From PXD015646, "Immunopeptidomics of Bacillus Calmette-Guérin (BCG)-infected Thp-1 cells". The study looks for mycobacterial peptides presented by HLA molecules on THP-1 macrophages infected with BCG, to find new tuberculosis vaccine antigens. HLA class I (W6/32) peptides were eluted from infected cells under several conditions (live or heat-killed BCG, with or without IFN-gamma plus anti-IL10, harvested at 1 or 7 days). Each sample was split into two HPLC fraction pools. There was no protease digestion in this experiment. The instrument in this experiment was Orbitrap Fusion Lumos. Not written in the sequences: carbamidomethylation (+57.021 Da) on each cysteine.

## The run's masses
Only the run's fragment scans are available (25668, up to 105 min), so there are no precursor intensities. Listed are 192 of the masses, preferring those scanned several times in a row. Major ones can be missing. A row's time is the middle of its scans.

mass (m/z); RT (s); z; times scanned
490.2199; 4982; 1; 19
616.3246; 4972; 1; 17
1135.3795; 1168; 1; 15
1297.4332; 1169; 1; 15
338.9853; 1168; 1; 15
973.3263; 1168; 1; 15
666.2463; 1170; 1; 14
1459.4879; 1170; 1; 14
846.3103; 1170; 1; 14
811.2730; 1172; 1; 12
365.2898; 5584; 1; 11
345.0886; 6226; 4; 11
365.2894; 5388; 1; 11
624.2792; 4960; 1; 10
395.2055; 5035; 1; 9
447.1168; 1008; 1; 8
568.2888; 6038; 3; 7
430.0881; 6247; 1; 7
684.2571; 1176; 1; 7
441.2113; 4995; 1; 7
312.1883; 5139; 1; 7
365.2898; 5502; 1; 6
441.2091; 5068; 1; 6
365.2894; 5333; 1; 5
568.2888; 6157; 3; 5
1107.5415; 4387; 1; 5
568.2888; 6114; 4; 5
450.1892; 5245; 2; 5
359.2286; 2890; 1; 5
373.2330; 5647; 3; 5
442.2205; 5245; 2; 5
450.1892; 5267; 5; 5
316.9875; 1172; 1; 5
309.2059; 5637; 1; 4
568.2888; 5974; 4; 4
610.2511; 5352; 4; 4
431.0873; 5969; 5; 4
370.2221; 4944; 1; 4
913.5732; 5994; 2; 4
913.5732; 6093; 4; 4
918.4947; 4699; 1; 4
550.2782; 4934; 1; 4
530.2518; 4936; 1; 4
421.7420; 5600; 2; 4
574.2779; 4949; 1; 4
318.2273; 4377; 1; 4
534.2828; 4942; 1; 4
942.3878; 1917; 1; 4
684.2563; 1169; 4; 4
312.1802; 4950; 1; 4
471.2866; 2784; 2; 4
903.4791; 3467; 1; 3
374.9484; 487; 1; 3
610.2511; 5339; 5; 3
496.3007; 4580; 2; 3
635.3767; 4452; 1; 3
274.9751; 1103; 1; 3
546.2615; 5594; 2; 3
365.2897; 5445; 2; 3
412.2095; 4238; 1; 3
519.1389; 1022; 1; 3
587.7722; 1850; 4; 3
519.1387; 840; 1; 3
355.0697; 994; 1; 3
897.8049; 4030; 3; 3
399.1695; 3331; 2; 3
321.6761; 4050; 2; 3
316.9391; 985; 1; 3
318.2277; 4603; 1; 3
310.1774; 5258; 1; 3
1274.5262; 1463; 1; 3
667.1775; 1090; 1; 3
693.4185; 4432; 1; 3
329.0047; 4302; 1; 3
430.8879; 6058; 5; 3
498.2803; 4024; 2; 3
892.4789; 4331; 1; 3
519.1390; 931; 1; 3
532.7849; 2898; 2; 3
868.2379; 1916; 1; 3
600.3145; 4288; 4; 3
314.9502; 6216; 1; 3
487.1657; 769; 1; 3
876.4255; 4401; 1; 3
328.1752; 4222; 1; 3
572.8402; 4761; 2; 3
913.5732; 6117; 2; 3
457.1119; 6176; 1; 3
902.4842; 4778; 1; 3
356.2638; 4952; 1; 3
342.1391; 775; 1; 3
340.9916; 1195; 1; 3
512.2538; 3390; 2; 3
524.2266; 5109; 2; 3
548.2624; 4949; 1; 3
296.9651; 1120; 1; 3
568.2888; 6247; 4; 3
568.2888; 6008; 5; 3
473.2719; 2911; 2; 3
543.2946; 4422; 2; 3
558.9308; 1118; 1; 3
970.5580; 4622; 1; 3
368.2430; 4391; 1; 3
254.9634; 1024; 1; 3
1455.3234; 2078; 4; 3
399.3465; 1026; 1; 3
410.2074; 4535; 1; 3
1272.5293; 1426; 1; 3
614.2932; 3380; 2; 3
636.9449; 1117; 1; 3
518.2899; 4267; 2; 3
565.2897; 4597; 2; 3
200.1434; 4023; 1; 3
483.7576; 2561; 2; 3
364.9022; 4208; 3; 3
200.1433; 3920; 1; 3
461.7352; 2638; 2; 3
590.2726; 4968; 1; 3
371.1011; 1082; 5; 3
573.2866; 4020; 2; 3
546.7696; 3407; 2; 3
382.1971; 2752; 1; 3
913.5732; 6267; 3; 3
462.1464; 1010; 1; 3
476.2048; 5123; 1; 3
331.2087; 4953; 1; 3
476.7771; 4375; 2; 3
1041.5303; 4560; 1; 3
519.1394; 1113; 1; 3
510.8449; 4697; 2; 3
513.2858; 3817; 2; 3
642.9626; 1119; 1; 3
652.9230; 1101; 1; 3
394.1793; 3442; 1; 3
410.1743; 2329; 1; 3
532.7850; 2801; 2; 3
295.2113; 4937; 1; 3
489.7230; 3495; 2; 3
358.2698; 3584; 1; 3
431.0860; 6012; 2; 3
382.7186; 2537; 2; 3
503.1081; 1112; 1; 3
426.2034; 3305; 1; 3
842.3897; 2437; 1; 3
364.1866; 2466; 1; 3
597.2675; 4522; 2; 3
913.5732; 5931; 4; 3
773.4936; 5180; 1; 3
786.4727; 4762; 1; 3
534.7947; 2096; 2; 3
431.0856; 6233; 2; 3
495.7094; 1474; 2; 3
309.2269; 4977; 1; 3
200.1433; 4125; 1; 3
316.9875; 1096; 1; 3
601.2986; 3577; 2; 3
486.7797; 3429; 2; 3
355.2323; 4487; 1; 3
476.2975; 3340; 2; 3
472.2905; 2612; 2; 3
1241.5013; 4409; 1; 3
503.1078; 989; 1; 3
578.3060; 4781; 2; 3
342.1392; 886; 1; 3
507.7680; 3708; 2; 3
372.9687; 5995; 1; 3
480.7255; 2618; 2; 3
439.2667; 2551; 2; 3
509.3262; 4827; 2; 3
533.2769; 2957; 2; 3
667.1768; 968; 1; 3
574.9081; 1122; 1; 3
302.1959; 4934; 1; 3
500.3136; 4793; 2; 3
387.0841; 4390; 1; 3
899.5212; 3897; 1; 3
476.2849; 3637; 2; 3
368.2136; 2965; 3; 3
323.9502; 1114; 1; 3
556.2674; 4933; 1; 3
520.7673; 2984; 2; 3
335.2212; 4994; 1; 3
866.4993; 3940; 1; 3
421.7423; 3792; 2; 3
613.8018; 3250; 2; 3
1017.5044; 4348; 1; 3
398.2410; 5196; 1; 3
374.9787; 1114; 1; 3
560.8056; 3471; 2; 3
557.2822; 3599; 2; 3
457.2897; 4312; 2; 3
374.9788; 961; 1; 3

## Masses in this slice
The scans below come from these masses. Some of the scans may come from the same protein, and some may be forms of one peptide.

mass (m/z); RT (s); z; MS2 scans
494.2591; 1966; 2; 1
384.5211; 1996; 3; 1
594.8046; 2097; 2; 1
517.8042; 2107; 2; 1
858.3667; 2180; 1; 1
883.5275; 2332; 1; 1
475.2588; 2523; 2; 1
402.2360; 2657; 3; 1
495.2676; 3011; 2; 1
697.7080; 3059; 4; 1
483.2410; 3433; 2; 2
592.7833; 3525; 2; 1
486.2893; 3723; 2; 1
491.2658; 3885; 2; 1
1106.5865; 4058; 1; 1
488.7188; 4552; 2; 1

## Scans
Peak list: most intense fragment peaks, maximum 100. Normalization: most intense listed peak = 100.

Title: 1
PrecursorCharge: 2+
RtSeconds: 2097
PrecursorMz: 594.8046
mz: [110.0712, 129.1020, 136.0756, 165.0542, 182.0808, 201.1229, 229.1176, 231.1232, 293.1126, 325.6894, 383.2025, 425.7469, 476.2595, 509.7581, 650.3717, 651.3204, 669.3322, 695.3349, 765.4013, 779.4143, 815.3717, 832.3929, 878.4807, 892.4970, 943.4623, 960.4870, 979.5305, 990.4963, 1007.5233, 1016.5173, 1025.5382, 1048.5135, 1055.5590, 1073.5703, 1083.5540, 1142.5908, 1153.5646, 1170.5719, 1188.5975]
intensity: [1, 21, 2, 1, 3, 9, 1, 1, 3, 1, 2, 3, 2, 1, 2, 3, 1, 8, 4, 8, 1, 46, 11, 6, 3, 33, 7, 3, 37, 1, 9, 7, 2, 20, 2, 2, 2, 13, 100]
Peptide matches:
* DLKHRDLEY (confident)
Fragment ions:
| m/z | ion |
|---|---|
| 1188.5975 | p |
| 832.3929 | y6 |
| 1007.5233 | b8 |
| 960.4870 | y7 |
| 1073.5703 | y8 |
| 878.4807 | b7 |
| 201.1229 | a2 |
| 695.3349 | y5 |
| 979.5305 | a8 |
| 765.4013 | b6 |
| 182.0808 | y1 |
| 293.1126 | y2-H2O |
| 990.4963 | b8-NH3 |
| 943.4623 | y7-NH3 |
| 650.3717 | b5 |
| 136.0756 | imm Y |
| 383.2025 | b6^2+ |
| 476.2595 | b4-H2O |
| 1055.5590 | y8-H2O |
| 110.0712 | imm H |
| 229.1176 | b2 |
| 325.6894 | b5^2+ |
| 815.3717 | y6-NH3 |

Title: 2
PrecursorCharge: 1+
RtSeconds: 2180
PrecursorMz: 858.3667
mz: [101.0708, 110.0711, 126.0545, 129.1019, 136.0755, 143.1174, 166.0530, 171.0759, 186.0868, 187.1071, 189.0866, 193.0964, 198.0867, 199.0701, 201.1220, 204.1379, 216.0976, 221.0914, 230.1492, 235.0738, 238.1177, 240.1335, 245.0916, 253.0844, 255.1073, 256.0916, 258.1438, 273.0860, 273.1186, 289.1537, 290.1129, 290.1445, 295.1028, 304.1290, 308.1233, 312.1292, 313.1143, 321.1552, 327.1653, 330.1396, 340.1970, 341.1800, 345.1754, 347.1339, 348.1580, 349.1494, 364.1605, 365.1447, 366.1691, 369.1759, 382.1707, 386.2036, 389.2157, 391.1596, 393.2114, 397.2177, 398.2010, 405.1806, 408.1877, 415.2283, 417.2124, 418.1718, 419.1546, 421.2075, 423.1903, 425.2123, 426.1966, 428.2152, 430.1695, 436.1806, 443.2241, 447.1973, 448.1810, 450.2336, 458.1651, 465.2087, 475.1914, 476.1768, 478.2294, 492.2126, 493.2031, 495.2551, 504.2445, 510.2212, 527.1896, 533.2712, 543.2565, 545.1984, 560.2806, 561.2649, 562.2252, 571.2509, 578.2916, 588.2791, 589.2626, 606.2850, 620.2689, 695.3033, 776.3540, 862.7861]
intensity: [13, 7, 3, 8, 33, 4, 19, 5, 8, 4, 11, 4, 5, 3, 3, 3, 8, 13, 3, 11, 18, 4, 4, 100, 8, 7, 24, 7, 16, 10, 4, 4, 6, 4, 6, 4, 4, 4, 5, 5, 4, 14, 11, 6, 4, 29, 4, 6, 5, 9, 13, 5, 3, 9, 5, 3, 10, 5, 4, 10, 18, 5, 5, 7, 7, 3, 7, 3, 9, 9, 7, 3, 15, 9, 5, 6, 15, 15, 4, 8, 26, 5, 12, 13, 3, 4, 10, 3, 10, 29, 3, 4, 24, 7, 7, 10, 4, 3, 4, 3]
Peptide matches:
* YGQSGISM[Oxidation] (confident)
Fragment ions:
| m/z | ion |
|---|---|
| 253.0844 | y2 |
| 136.0755 | imm Y |
| 349.1494 | b3 |
| 493.2031 | b5 |
| 258.1438 | int. SGI |
| 578.2916 | a6 |
| 166.0530 | y1 |
| 273.1186 | int. GQS |
| 475.1914 | b5-H2O |
| 476.1768 | b5-NH3 |
| 101.0708 | imm Q |
| 510.2212 | y5 |
| 221.0914 | b2 |
| 235.0738 | y2-H2O |
| 189.0866 | y2-CH4SO |
| 345.1754 | int. SGIS |
| 606.2850 | b6 |
| 436.1806 | b4 |
| 255.1073 | int. GQS-H2O |
| 492.2126 | y5-H2O |
| 423.1903 | y4 |
| 588.2791 | b6-H2O |
| 589.2626 | b6-NH3 |
| 465.2087 | a5 |
| 366.1691 | y3 |
| 386.2036 | int. QSGI |
| 330.1396 | int. GQSG |
| 418.1718 | b4-H2O |
| 419.1546 | b4-NH3 |
| 405.1806 | y4-H2O |
| 348.1580 | y3-H2O |
| 240.1335 | int. SGI-H2O |
| 620.2689 | y6-H2O |
| 193.0964 | a2 |
| 321.1552 | a3 |
| 408.1877 | a4 |
| 695.3033 | y7 |

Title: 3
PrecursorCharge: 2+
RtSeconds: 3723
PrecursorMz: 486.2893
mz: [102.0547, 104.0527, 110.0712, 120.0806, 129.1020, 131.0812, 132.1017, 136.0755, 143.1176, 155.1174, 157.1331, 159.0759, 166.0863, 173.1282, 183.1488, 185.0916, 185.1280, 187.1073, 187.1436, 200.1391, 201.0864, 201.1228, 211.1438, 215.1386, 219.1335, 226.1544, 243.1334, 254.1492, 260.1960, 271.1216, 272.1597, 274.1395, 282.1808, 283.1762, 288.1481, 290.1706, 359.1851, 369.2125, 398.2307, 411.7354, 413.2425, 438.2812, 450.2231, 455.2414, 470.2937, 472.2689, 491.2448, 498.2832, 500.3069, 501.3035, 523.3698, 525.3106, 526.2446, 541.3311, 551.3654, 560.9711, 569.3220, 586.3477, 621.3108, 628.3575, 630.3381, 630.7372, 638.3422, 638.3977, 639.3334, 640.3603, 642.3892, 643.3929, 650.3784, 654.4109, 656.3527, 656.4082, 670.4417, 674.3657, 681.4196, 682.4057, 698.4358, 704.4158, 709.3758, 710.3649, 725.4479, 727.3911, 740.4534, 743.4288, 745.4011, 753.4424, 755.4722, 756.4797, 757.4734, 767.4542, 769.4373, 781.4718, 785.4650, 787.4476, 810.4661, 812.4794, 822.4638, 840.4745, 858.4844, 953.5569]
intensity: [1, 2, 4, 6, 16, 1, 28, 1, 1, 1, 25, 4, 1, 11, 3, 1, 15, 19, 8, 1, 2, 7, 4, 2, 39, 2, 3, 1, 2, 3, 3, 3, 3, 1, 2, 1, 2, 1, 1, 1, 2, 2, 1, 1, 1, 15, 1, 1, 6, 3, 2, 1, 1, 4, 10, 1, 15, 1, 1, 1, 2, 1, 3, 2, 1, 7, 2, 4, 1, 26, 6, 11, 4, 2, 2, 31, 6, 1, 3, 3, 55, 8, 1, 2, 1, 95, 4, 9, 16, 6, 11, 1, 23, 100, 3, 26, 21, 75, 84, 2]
Peptide matches:
* LAMRPLASL (confident)
Fragment ions:
| m/z | ion |
|---|---|
| 787.4476 | y7 |
| 753.4424 | b7 |
| 858.4844 | y8 |
| 840.4745 | b8 |
| 725.4479 | a7 |
| 219.1335 | y2 |
| 682.4057 | b6 |
| 132.1017 | y1 |
| 812.4794 | a8 |
| 654.4109 | a6 |
| 157.1331 | a2 |
| 822.4638 | b8-H2O |
| 472.2689 | b4 |
| 185.1280 | b2 |
| 569.3220 | b5 |
| 769.4373 | y7-H2O |
| 656.4082 | y6 |
| 201.1228 | y2-H2O |
| 500.3069 | y5 |
| 541.3311 | a5 |
| 159.0759 | int. AS |
| 211.1438 | int. PL |
| 183.1488 | int. PL-CO |
| 282.1808 | int. PLA |
| 272.1597 | y3-H2O |
| 438.2812 | int. RPLA |
| 638.3977 | y6-H2O |
| 288.1481 | int. MR |
| 359.1851 | int. AMR |
| 104.0527 | imm M |
| 290.1706 | y3 |
| 369.2125 | int. PLAS |
| 455.2414 | b4-NH3 |
| 131.0812 | int. AS-CO |
| 498.2832 | int. MRPL |
| 411.7354 | b8-H2O^2+ |

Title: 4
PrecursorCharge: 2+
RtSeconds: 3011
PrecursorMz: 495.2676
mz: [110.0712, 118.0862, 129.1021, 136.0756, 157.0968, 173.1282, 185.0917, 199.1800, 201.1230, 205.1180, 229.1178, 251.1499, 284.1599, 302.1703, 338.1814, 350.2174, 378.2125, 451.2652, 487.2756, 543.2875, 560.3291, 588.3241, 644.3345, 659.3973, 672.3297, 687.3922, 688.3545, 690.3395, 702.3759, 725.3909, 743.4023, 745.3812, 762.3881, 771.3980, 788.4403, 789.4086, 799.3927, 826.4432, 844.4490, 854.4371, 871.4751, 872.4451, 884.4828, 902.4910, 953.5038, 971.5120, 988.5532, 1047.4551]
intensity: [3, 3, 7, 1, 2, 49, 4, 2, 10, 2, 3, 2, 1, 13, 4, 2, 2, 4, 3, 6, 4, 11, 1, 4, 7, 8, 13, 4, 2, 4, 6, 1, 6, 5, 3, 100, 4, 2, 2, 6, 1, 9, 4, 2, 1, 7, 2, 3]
Peptide matches:
* SLTGRLDEV (confident)
Fragment ions:
| m/z | ion |
|---|---|
| 789.4086 | y7 |
| 173.1282 | a2 |
| 302.1703 | b3 |
| 688.3545 | y6 |
| 201.1230 | b2 |
| 872.4451 | b8 |
| 854.4371 | b8-H2O |
| 743.4023 | b7 |
| 771.3980 | y7-H2O |
| 725.3909 | b7-H2O |
| 884.4828 | y8-H2O |
| 118.0862 | y1 |
| 229.1178 | y2-H2O |
| 844.4490 | a8 |
| 902.4910 | y8 |
| 284.1599 | b3-H2O |
Another precursor seems to contribute: SLHLHVPSV, charge 2, m/z 494.78; its peaks: y2 205.1180, b3 338.1814, b4 451.2652, b5 588.3241, b6 687.3922, y7 788.4403, b8 871.4751

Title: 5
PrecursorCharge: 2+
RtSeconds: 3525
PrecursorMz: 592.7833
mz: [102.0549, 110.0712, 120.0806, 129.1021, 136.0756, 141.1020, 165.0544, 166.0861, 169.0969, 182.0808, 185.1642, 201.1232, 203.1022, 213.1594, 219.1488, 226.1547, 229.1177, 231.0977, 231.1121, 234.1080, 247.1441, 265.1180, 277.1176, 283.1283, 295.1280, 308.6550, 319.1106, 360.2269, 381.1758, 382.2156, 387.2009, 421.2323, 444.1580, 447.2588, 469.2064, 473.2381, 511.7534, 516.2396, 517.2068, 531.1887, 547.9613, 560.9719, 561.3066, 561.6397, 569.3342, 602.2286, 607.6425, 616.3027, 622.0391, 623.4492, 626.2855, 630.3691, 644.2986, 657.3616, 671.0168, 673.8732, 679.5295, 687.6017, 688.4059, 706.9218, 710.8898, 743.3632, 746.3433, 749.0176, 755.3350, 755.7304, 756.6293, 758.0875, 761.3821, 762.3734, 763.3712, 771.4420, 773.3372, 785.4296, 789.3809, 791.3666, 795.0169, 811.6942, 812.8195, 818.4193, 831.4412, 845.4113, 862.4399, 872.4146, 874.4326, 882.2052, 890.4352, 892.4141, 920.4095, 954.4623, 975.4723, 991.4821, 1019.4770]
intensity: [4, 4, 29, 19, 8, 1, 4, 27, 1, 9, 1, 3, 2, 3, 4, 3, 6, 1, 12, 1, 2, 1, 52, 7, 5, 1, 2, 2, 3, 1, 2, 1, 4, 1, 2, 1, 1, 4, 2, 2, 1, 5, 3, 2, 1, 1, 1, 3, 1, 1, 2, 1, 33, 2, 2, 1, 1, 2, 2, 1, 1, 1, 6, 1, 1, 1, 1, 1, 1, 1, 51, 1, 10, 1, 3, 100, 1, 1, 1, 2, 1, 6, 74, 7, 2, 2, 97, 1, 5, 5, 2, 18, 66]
Peptide matches:
* TEREQFVEF (confident)
Fragment ions:
| m/z | ion |
|---|---|
| 791.3666 | b6 |
| 890.4352 | b7 |
| 862.4399 | a7 |
| 1019.4770 | b8 |
| 277.1176 | y2-H2O |
| 763.3712 | a6 |
| 644.2986 | b5 |
| 120.0806 | imm F |
| 166.0861 | y1 |
| 991.4821 | a8 |
| 229.1177 | int. VE |
| 295.1280 | y2 |
| 954.4623 | y7 |
| 102.0549 | imm E |
| 516.2396 | b4 |
| 219.1488 | int. FV-CO |
| 201.1232 | int. VE-CO |
| 616.3027 | a5 |
| 203.1022 | a2 |
| 247.1441 | int. FV |
| 626.2855 | b5-H2O |
| 387.2009 | b3 |
| 231.0977 | b2 |

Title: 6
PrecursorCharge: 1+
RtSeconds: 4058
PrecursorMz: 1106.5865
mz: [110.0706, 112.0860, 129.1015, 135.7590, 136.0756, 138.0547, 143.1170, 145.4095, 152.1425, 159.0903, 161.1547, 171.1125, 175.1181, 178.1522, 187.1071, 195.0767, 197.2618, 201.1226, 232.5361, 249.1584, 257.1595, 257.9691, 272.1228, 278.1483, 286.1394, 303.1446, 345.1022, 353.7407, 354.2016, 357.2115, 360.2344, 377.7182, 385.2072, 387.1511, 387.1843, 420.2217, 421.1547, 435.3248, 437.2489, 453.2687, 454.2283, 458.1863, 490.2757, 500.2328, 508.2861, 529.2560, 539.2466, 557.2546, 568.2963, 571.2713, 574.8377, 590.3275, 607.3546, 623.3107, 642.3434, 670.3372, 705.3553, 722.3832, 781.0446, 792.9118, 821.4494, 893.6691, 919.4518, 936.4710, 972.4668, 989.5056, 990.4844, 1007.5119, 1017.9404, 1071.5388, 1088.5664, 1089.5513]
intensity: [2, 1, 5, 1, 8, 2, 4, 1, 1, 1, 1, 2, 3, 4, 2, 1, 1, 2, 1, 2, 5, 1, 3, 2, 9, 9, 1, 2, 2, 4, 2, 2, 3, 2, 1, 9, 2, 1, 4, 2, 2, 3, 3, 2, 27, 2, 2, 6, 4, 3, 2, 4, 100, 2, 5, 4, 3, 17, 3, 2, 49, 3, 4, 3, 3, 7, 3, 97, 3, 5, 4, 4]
Peptide matches:
* GLDVDGIYRV (confident)
Fragment ions:
| m/z | ion |
|---|---|
| 607.3546 | y5 |
| 821.4494 | y7 |
| 722.3832 | y6 |
| 286.1394 | b3 |
| 136.0756 | imm Y |
| 989.5056 | b9 |
| 557.2546 | b6 |
| 642.3434 | a7 |
| 919.4518 | y8-NH3 |
| 670.3372 | b7 |
| 437.2489 | y3 |
| 1089.5513 | p-NH3 |
| 590.3275 | y5-NH3 |
| 143.1170 | a2 |
| 1088.5664 | p-H2O |
| 357.2115 | a4 |
| 972.4668 | b9-NH3 |
| 490.2757 | int. GIYR |
| 705.3553 | y6-NH3 |
| 272.1228 | int. VDG |
| 936.4710 | y8 |
| 385.2072 | b4 |
| 539.2466 | b6-H2O |
| 500.2328 | b5 |
| 171.1125 | b2 |
| 387.1511 | int. DVDG |
| 112.0860 | imm R-NH3 |

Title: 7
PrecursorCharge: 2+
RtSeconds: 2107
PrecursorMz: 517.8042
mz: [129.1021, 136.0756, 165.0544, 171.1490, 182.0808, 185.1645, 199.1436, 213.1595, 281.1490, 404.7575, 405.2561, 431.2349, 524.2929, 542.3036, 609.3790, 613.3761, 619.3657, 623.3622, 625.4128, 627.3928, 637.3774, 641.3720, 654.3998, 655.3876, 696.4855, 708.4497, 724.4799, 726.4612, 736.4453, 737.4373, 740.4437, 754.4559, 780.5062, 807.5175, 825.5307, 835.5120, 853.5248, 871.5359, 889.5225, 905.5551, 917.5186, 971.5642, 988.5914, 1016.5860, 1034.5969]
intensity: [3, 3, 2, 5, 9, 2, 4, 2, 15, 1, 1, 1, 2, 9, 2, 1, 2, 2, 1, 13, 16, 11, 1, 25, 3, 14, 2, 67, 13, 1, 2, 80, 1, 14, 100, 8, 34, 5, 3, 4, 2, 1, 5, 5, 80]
Peptide matches:
* EARGKIVVY (confident)
Fragment ions:
| m/z | ion |
|---|---|
| 825.5307 | a8 |
| 1034.5969 | p |
| 754.4559 | b7 |
| 726.4612 | a7 |
| 853.5248 | b8 |
| 655.3876 | b6 |
| 637.3774 | b6-H2O |
| 281.1490 | y2 |
| 736.4453 | b7-H2O |
| 627.3928 | a6 |
| 182.0808 | y1 |
| 542.3036 | b5 |
| 835.5120 | b8-H2O |
| 905.5551 | y8 |
| 136.0756 | imm Y |
| 524.2929 | b5-H2O |

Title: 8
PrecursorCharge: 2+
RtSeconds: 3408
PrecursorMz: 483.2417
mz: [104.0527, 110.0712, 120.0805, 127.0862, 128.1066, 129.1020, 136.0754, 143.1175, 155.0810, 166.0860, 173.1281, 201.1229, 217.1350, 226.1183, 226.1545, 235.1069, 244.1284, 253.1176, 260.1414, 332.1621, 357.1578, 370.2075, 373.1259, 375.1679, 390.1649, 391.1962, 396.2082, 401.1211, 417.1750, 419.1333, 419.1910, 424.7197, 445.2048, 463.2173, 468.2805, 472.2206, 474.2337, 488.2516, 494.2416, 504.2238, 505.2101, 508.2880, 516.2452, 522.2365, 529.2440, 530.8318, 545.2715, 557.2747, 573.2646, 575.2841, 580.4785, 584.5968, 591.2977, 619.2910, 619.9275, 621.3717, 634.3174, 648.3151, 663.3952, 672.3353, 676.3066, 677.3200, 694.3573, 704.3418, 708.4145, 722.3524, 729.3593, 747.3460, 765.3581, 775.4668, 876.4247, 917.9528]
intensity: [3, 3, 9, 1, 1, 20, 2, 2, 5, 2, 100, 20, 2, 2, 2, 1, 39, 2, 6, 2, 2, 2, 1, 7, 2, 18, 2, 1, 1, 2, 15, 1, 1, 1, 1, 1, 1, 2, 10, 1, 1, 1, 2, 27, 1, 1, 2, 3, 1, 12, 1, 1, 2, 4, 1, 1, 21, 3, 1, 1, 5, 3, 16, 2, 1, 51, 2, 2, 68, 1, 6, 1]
Peptide matches:
* SLMKDFPGA (confident)
Fragment ions:
| m/z | ion |
|---|---|
| 173.1281 | a2 |
| 765.3581 | y7 |
| 722.3524 | b6 |
| 244.1284 | y3 |
| 522.2365 | int. MKDF |
| 634.3174 | y6 |
| 201.1229 | b2 |
| 391.1962 | y4 |
| 694.3573 | a6 |
| 575.2841 | b5 |
| 120.0805 | imm F |
| 375.1679 | int. MKD |
| 876.4247 | b8 |
| 260.1414 | int. MK |
| 155.0810 | int. PG |
| 557.2747 | b5-H2O |
| 104.0527 | imm M |
| 747.3460 | y7-H2O |
| 704.3418 | b6-H2O |
| 226.1183 | y3-H2O |
| 332.1621 | b3 |
| 488.2516 | int. LMKD |
| 474.2337 | p-H2O^2+ |
| 417.1750 | int. DFPG |
| 127.0862 | int. PG-CO |

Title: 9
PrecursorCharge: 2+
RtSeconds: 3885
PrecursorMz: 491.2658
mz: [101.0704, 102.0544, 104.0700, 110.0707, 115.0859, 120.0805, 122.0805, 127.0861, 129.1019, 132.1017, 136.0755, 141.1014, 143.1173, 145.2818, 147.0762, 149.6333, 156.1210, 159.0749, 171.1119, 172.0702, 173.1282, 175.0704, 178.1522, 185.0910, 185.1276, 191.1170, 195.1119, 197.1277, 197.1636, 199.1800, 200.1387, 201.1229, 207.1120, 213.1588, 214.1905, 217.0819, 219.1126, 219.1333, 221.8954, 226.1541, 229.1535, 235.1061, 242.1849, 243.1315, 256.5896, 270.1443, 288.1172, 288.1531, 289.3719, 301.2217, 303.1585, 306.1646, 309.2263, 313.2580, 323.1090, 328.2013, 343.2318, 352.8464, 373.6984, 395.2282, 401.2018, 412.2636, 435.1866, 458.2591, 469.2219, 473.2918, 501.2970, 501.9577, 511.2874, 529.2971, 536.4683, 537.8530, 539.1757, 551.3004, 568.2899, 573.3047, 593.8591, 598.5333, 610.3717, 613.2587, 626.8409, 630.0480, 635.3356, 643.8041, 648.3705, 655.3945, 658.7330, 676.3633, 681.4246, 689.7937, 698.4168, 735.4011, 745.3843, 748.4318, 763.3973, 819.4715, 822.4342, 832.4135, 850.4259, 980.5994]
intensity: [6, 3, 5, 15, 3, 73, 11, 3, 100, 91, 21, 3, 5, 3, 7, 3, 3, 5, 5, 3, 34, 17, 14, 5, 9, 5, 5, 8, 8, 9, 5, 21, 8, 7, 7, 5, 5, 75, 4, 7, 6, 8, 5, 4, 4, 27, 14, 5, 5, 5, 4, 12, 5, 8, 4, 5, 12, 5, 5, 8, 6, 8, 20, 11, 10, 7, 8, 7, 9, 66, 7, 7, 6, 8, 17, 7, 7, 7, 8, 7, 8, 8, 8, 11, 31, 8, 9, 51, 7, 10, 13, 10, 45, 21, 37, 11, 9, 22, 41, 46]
Peptide matches:
* KITDAFSSL (confident)
Fragment ions:
| m/z | ion |
|---|---|
| 132.1017 | y1 |
| 219.1333 | y2 |
| 120.0805 | imm F |
| 529.2971 | b5 |
| 676.3633 | b6 |
| 745.3843 | b7-H2O |
| 850.4259 | b8 |
| 763.3973 | b7 |
| 648.3705 | a6 |
| 832.4135 | b8-H2O |
| 201.1229 | y2-H2O |
| 435.1866 | int. TDAF |
| 175.0704 | int. SS |
| 288.1172 | int. TDA |
| 306.1646 | y3 |
| 343.2318 | b3 |
| 458.2591 | b4 |
| 735.4011 | a7 |
| 822.4342 | a8 |
| 511.2874 | b5-H2O |
| 207.1120 | int. FS-CO |
| 235.1061 | int. FS |
| 147.0762 | int. SS-CO |
| 214.1905 | a2 |
| 401.2018 | int. ITDA |
| 288.1531 | y3-H2O |
| 191.1170 | int. AF-CO |
| 242.1849 | b2 |
| 219.1126 | int. AF |
| 217.0819 | int. TD |

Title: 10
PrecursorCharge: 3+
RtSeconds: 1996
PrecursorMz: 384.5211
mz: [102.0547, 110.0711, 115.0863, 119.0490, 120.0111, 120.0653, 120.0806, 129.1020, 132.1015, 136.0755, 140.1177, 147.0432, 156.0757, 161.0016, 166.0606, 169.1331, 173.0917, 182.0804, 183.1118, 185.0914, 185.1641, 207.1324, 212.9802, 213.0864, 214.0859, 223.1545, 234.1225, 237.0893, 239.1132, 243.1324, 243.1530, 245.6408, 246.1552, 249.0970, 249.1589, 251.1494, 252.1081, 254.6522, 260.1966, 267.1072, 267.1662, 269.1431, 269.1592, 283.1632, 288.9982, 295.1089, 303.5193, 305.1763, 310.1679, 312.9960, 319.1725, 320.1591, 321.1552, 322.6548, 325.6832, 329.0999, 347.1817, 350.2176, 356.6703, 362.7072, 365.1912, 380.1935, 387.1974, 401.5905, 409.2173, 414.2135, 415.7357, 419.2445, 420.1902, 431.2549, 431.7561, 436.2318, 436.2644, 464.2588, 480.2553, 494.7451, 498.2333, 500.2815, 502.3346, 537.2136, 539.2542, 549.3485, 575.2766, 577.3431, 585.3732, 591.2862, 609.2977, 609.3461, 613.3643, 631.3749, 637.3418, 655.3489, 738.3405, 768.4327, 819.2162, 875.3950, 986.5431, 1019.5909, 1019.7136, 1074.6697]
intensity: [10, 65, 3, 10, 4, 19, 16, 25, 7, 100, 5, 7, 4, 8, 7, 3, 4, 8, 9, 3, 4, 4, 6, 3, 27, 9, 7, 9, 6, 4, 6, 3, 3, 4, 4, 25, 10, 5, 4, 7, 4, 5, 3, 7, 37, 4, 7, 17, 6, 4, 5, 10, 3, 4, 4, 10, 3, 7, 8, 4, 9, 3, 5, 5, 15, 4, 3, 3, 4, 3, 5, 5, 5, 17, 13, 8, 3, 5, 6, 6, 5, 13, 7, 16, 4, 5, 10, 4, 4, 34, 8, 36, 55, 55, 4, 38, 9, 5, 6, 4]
Peptide matches:
* YLHEEAARY (confident)
Fragment ions:
| m/z | ion |
|---|---|
| 136.0755 | imm Y |
| 110.0711 | imm H |
| 738.3405 | y6 |
| 875.3950 | y7 |
| 409.2173 | y3 |
| 480.2553 | y4 |
| 609.2977 | y5 |
| 102.0547 | imm E |
| 182.0804 | y1 |
| 494.7451 | y8^2+ |
| 591.2862 | y5-H2O |
| 249.1589 | a2 |
| 414.2135 | b3 |
| 321.1552 | y2-NH3 |
| 380.1935 | int. LHE |

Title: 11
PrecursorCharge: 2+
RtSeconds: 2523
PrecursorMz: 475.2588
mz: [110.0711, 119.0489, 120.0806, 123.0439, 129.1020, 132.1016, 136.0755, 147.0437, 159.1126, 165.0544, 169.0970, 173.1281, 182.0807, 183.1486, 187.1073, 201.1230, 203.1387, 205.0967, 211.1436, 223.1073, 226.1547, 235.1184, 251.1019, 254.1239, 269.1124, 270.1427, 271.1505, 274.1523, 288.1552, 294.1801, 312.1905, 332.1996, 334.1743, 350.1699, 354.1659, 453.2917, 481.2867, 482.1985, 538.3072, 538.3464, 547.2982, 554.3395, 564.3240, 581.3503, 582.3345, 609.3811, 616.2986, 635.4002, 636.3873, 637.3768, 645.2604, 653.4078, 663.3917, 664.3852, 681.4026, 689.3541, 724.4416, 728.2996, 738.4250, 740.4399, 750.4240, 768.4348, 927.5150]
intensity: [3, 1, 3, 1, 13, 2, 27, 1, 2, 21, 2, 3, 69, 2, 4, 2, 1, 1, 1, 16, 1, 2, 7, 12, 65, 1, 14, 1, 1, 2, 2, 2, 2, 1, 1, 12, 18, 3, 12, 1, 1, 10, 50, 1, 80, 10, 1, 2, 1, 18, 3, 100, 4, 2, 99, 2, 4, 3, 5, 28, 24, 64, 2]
Peptide matches: no reliable match

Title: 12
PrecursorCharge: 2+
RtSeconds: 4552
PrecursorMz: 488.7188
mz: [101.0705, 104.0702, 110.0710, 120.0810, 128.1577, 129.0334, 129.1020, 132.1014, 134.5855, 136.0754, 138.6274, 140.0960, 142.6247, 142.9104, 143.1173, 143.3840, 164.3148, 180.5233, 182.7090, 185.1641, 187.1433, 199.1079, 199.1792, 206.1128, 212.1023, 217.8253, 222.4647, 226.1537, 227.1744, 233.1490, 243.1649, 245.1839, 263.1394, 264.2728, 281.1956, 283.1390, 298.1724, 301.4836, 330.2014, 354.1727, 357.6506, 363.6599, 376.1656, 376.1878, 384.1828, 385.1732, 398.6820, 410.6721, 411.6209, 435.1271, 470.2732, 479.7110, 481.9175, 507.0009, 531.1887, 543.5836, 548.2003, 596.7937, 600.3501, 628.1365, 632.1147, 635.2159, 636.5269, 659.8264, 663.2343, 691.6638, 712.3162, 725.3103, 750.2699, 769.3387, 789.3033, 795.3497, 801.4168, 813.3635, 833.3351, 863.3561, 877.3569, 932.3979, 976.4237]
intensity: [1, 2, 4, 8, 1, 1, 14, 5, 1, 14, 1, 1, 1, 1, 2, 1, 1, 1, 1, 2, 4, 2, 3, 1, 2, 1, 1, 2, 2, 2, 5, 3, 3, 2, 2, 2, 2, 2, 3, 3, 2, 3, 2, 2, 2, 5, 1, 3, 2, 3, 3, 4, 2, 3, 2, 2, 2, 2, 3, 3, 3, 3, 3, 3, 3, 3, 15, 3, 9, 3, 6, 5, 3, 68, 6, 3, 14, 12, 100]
Peptide matches: no confident match

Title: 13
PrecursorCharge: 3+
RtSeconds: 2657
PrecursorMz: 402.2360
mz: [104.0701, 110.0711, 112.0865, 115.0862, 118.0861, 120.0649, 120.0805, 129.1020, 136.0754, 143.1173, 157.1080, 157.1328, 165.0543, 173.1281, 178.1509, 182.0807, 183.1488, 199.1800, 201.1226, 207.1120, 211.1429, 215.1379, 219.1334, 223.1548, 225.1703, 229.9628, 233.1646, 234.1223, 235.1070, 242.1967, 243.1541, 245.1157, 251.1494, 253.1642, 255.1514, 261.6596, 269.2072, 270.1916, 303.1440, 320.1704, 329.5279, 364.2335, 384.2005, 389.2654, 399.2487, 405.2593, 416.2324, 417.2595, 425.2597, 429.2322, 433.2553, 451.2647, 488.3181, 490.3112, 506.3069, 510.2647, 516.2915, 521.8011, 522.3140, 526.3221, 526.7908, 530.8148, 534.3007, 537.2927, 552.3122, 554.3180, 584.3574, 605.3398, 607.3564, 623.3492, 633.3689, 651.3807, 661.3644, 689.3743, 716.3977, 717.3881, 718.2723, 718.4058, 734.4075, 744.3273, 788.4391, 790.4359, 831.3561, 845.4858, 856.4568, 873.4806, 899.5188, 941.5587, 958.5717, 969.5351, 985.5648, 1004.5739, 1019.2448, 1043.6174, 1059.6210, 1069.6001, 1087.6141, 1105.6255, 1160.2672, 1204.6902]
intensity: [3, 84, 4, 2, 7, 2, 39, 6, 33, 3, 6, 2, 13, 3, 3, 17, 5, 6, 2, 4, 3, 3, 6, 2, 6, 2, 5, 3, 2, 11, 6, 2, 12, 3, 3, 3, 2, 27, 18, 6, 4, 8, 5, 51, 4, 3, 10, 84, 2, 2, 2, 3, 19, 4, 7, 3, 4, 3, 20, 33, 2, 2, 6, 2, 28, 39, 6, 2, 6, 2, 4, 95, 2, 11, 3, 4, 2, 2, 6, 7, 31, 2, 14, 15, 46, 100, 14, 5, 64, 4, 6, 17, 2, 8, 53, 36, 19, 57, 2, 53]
Peptide matches:
* RLFHYRITV (confident)
Fragment ions:
| m/z | ion |
|---|---|
| 873.4806 | b6 |
| 651.3807 | y5 |
| 417.2595 | b3 |
| 110.0711 | imm H |
| 1059.6210 | a8 |
| 1204.6902 | p |
| 389.2654 | a3 |
| 856.4568 | b6-NH3 |
| 120.0805 | imm F |
| 554.3180 | b4 |
| 1069.6001 | b8-H2O |
| 136.0754 | imm Y |
| 526.3221 | a4 |
| 788.4391 | y6 |
| 270.1916 | b2 |
| 488.3181 | y4 |
| 1087.6141 | b8 |
| 845.4858 | a6 |
| 242.1967 | a2 |
| 118.0861 | y1 |
| 320.1704 | int. YR |
| 219.1334 | y2 |
| 534.3007 | int. YRIT |
| 516.2915 | y8-NH3^2+ |
| 399.2487 | b3-H2O |
| 717.3881 | b5 |
| 969.5351 | b7-NH3 |
| 112.0865 | imm R-NH3 |
| 633.3689 | y5-H2O |
| 215.1379 | int. IT |
| 253.1642 | b2-NH3 |
| 537.2927 | b4-NH3 |
| 201.1226 | y2-H2O |
| 433.2553 | int. YRI |

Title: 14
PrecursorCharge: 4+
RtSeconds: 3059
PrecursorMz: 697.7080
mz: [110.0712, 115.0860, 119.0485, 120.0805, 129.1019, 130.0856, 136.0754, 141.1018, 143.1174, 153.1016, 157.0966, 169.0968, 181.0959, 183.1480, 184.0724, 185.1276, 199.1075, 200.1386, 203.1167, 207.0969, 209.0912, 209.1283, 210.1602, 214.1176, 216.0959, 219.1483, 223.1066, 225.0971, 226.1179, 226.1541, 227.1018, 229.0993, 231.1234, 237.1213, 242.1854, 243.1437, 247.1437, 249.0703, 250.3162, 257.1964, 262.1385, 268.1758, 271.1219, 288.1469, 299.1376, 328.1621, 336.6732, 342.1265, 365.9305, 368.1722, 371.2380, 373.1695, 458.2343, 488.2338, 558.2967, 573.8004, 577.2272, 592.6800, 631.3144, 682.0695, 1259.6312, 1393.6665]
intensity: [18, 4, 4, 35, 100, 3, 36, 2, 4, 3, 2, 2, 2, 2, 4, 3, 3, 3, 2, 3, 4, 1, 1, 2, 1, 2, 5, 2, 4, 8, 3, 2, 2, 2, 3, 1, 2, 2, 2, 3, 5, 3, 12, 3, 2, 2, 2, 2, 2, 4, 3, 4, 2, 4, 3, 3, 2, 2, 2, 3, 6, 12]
Peptide matches: unidentified

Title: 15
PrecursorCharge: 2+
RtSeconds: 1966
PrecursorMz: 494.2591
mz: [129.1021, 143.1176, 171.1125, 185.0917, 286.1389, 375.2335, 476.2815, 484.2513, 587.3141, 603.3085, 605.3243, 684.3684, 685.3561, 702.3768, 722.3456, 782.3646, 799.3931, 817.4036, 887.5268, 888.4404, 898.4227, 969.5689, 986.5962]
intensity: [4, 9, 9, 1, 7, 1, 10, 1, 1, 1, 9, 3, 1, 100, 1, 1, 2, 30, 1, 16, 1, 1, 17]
Peptide matches:
* VADPETRTV (confident)
Fragment ions:
| m/z | ion |
|---|---|
| 702.3768 | y6 |
| 817.4036 | y7 |
| 888.4404 | y8 |
| 476.2815 | y4 |
| 171.1125 | b2 |
| 143.1176 | a2 |
| 605.3243 | y5 |
| 286.1389 | b3 |
| 684.3684 | y6-H2O |
| 799.3931 | y7-H2O |
| 587.3141 | y5-H2O |
| 484.2513 | int. PETR |
| 685.3561 | y6-NH3 |
| 375.2335 | y3 |

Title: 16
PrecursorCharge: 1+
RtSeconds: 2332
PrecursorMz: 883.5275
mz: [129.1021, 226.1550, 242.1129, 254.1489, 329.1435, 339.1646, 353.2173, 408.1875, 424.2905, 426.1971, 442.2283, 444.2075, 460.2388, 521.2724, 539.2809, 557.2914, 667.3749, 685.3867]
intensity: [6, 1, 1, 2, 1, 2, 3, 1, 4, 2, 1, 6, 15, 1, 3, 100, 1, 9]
Peptide matches:
* VVKPPGSSL (fairly confident)
Fragment ions:
| m/z | ion |
|---|---|
| 557.2914 | y6 |
| 460.2388 | y5 |
| 685.3867 | y7 |
| 424.2905 | b4 |
| 539.2809 | y6-H2O |
| 339.1646 | int. PPGS |
| 426.1971 | int. PPGSS |
| 442.2283 | y5-H2O |
| 329.1435 | int. PGSS |
| 226.1550 | int. KP |
| 242.1129 | int. PGS |
| 667.3749 | y7-H2O |

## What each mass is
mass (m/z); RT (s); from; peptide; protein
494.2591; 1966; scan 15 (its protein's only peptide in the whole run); VADPETRTV; PNKP (rests on one peptide)
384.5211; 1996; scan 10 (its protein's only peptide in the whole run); YLHEEAARY; CABIN1 (rests on one peptide)
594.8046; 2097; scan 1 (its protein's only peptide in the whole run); DLKHRDLEY; FPGT (rests on one peptide)
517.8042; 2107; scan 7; EARGKIVVY; CPQ
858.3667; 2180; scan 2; YGQSGISM[Oxidation]; STAT6
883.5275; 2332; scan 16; VVKPPGSSL; BAP1
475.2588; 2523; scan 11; not assigned; -
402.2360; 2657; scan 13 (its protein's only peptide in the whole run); RLFHYRITV; DROSHA (rests on one peptide)
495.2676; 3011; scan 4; SLTGRLDEV; STAT6
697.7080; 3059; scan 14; not assigned; -
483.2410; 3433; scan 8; SLMKDFPGA; EPB41L2
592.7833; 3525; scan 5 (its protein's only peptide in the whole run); TEREQFVEF; CALU (rests on one peptide)
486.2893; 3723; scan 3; LAMRPLASL; ABCF3
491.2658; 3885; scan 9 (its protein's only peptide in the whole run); KITDAFSSL; VPS33B (rests on one peptide)
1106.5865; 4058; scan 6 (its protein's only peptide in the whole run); GLDVDGIYRV; ARHGAP9 (or a close relative) (rests on one peptide)
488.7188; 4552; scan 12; not assigned; -

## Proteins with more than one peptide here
- Scans 2 and 4: 2 peptides of Signal transducer and activator of transcription 6 (STAT6, P42226, Homo sapiens). These scans cover residues 256-264 and 829-836 of its 847 residues.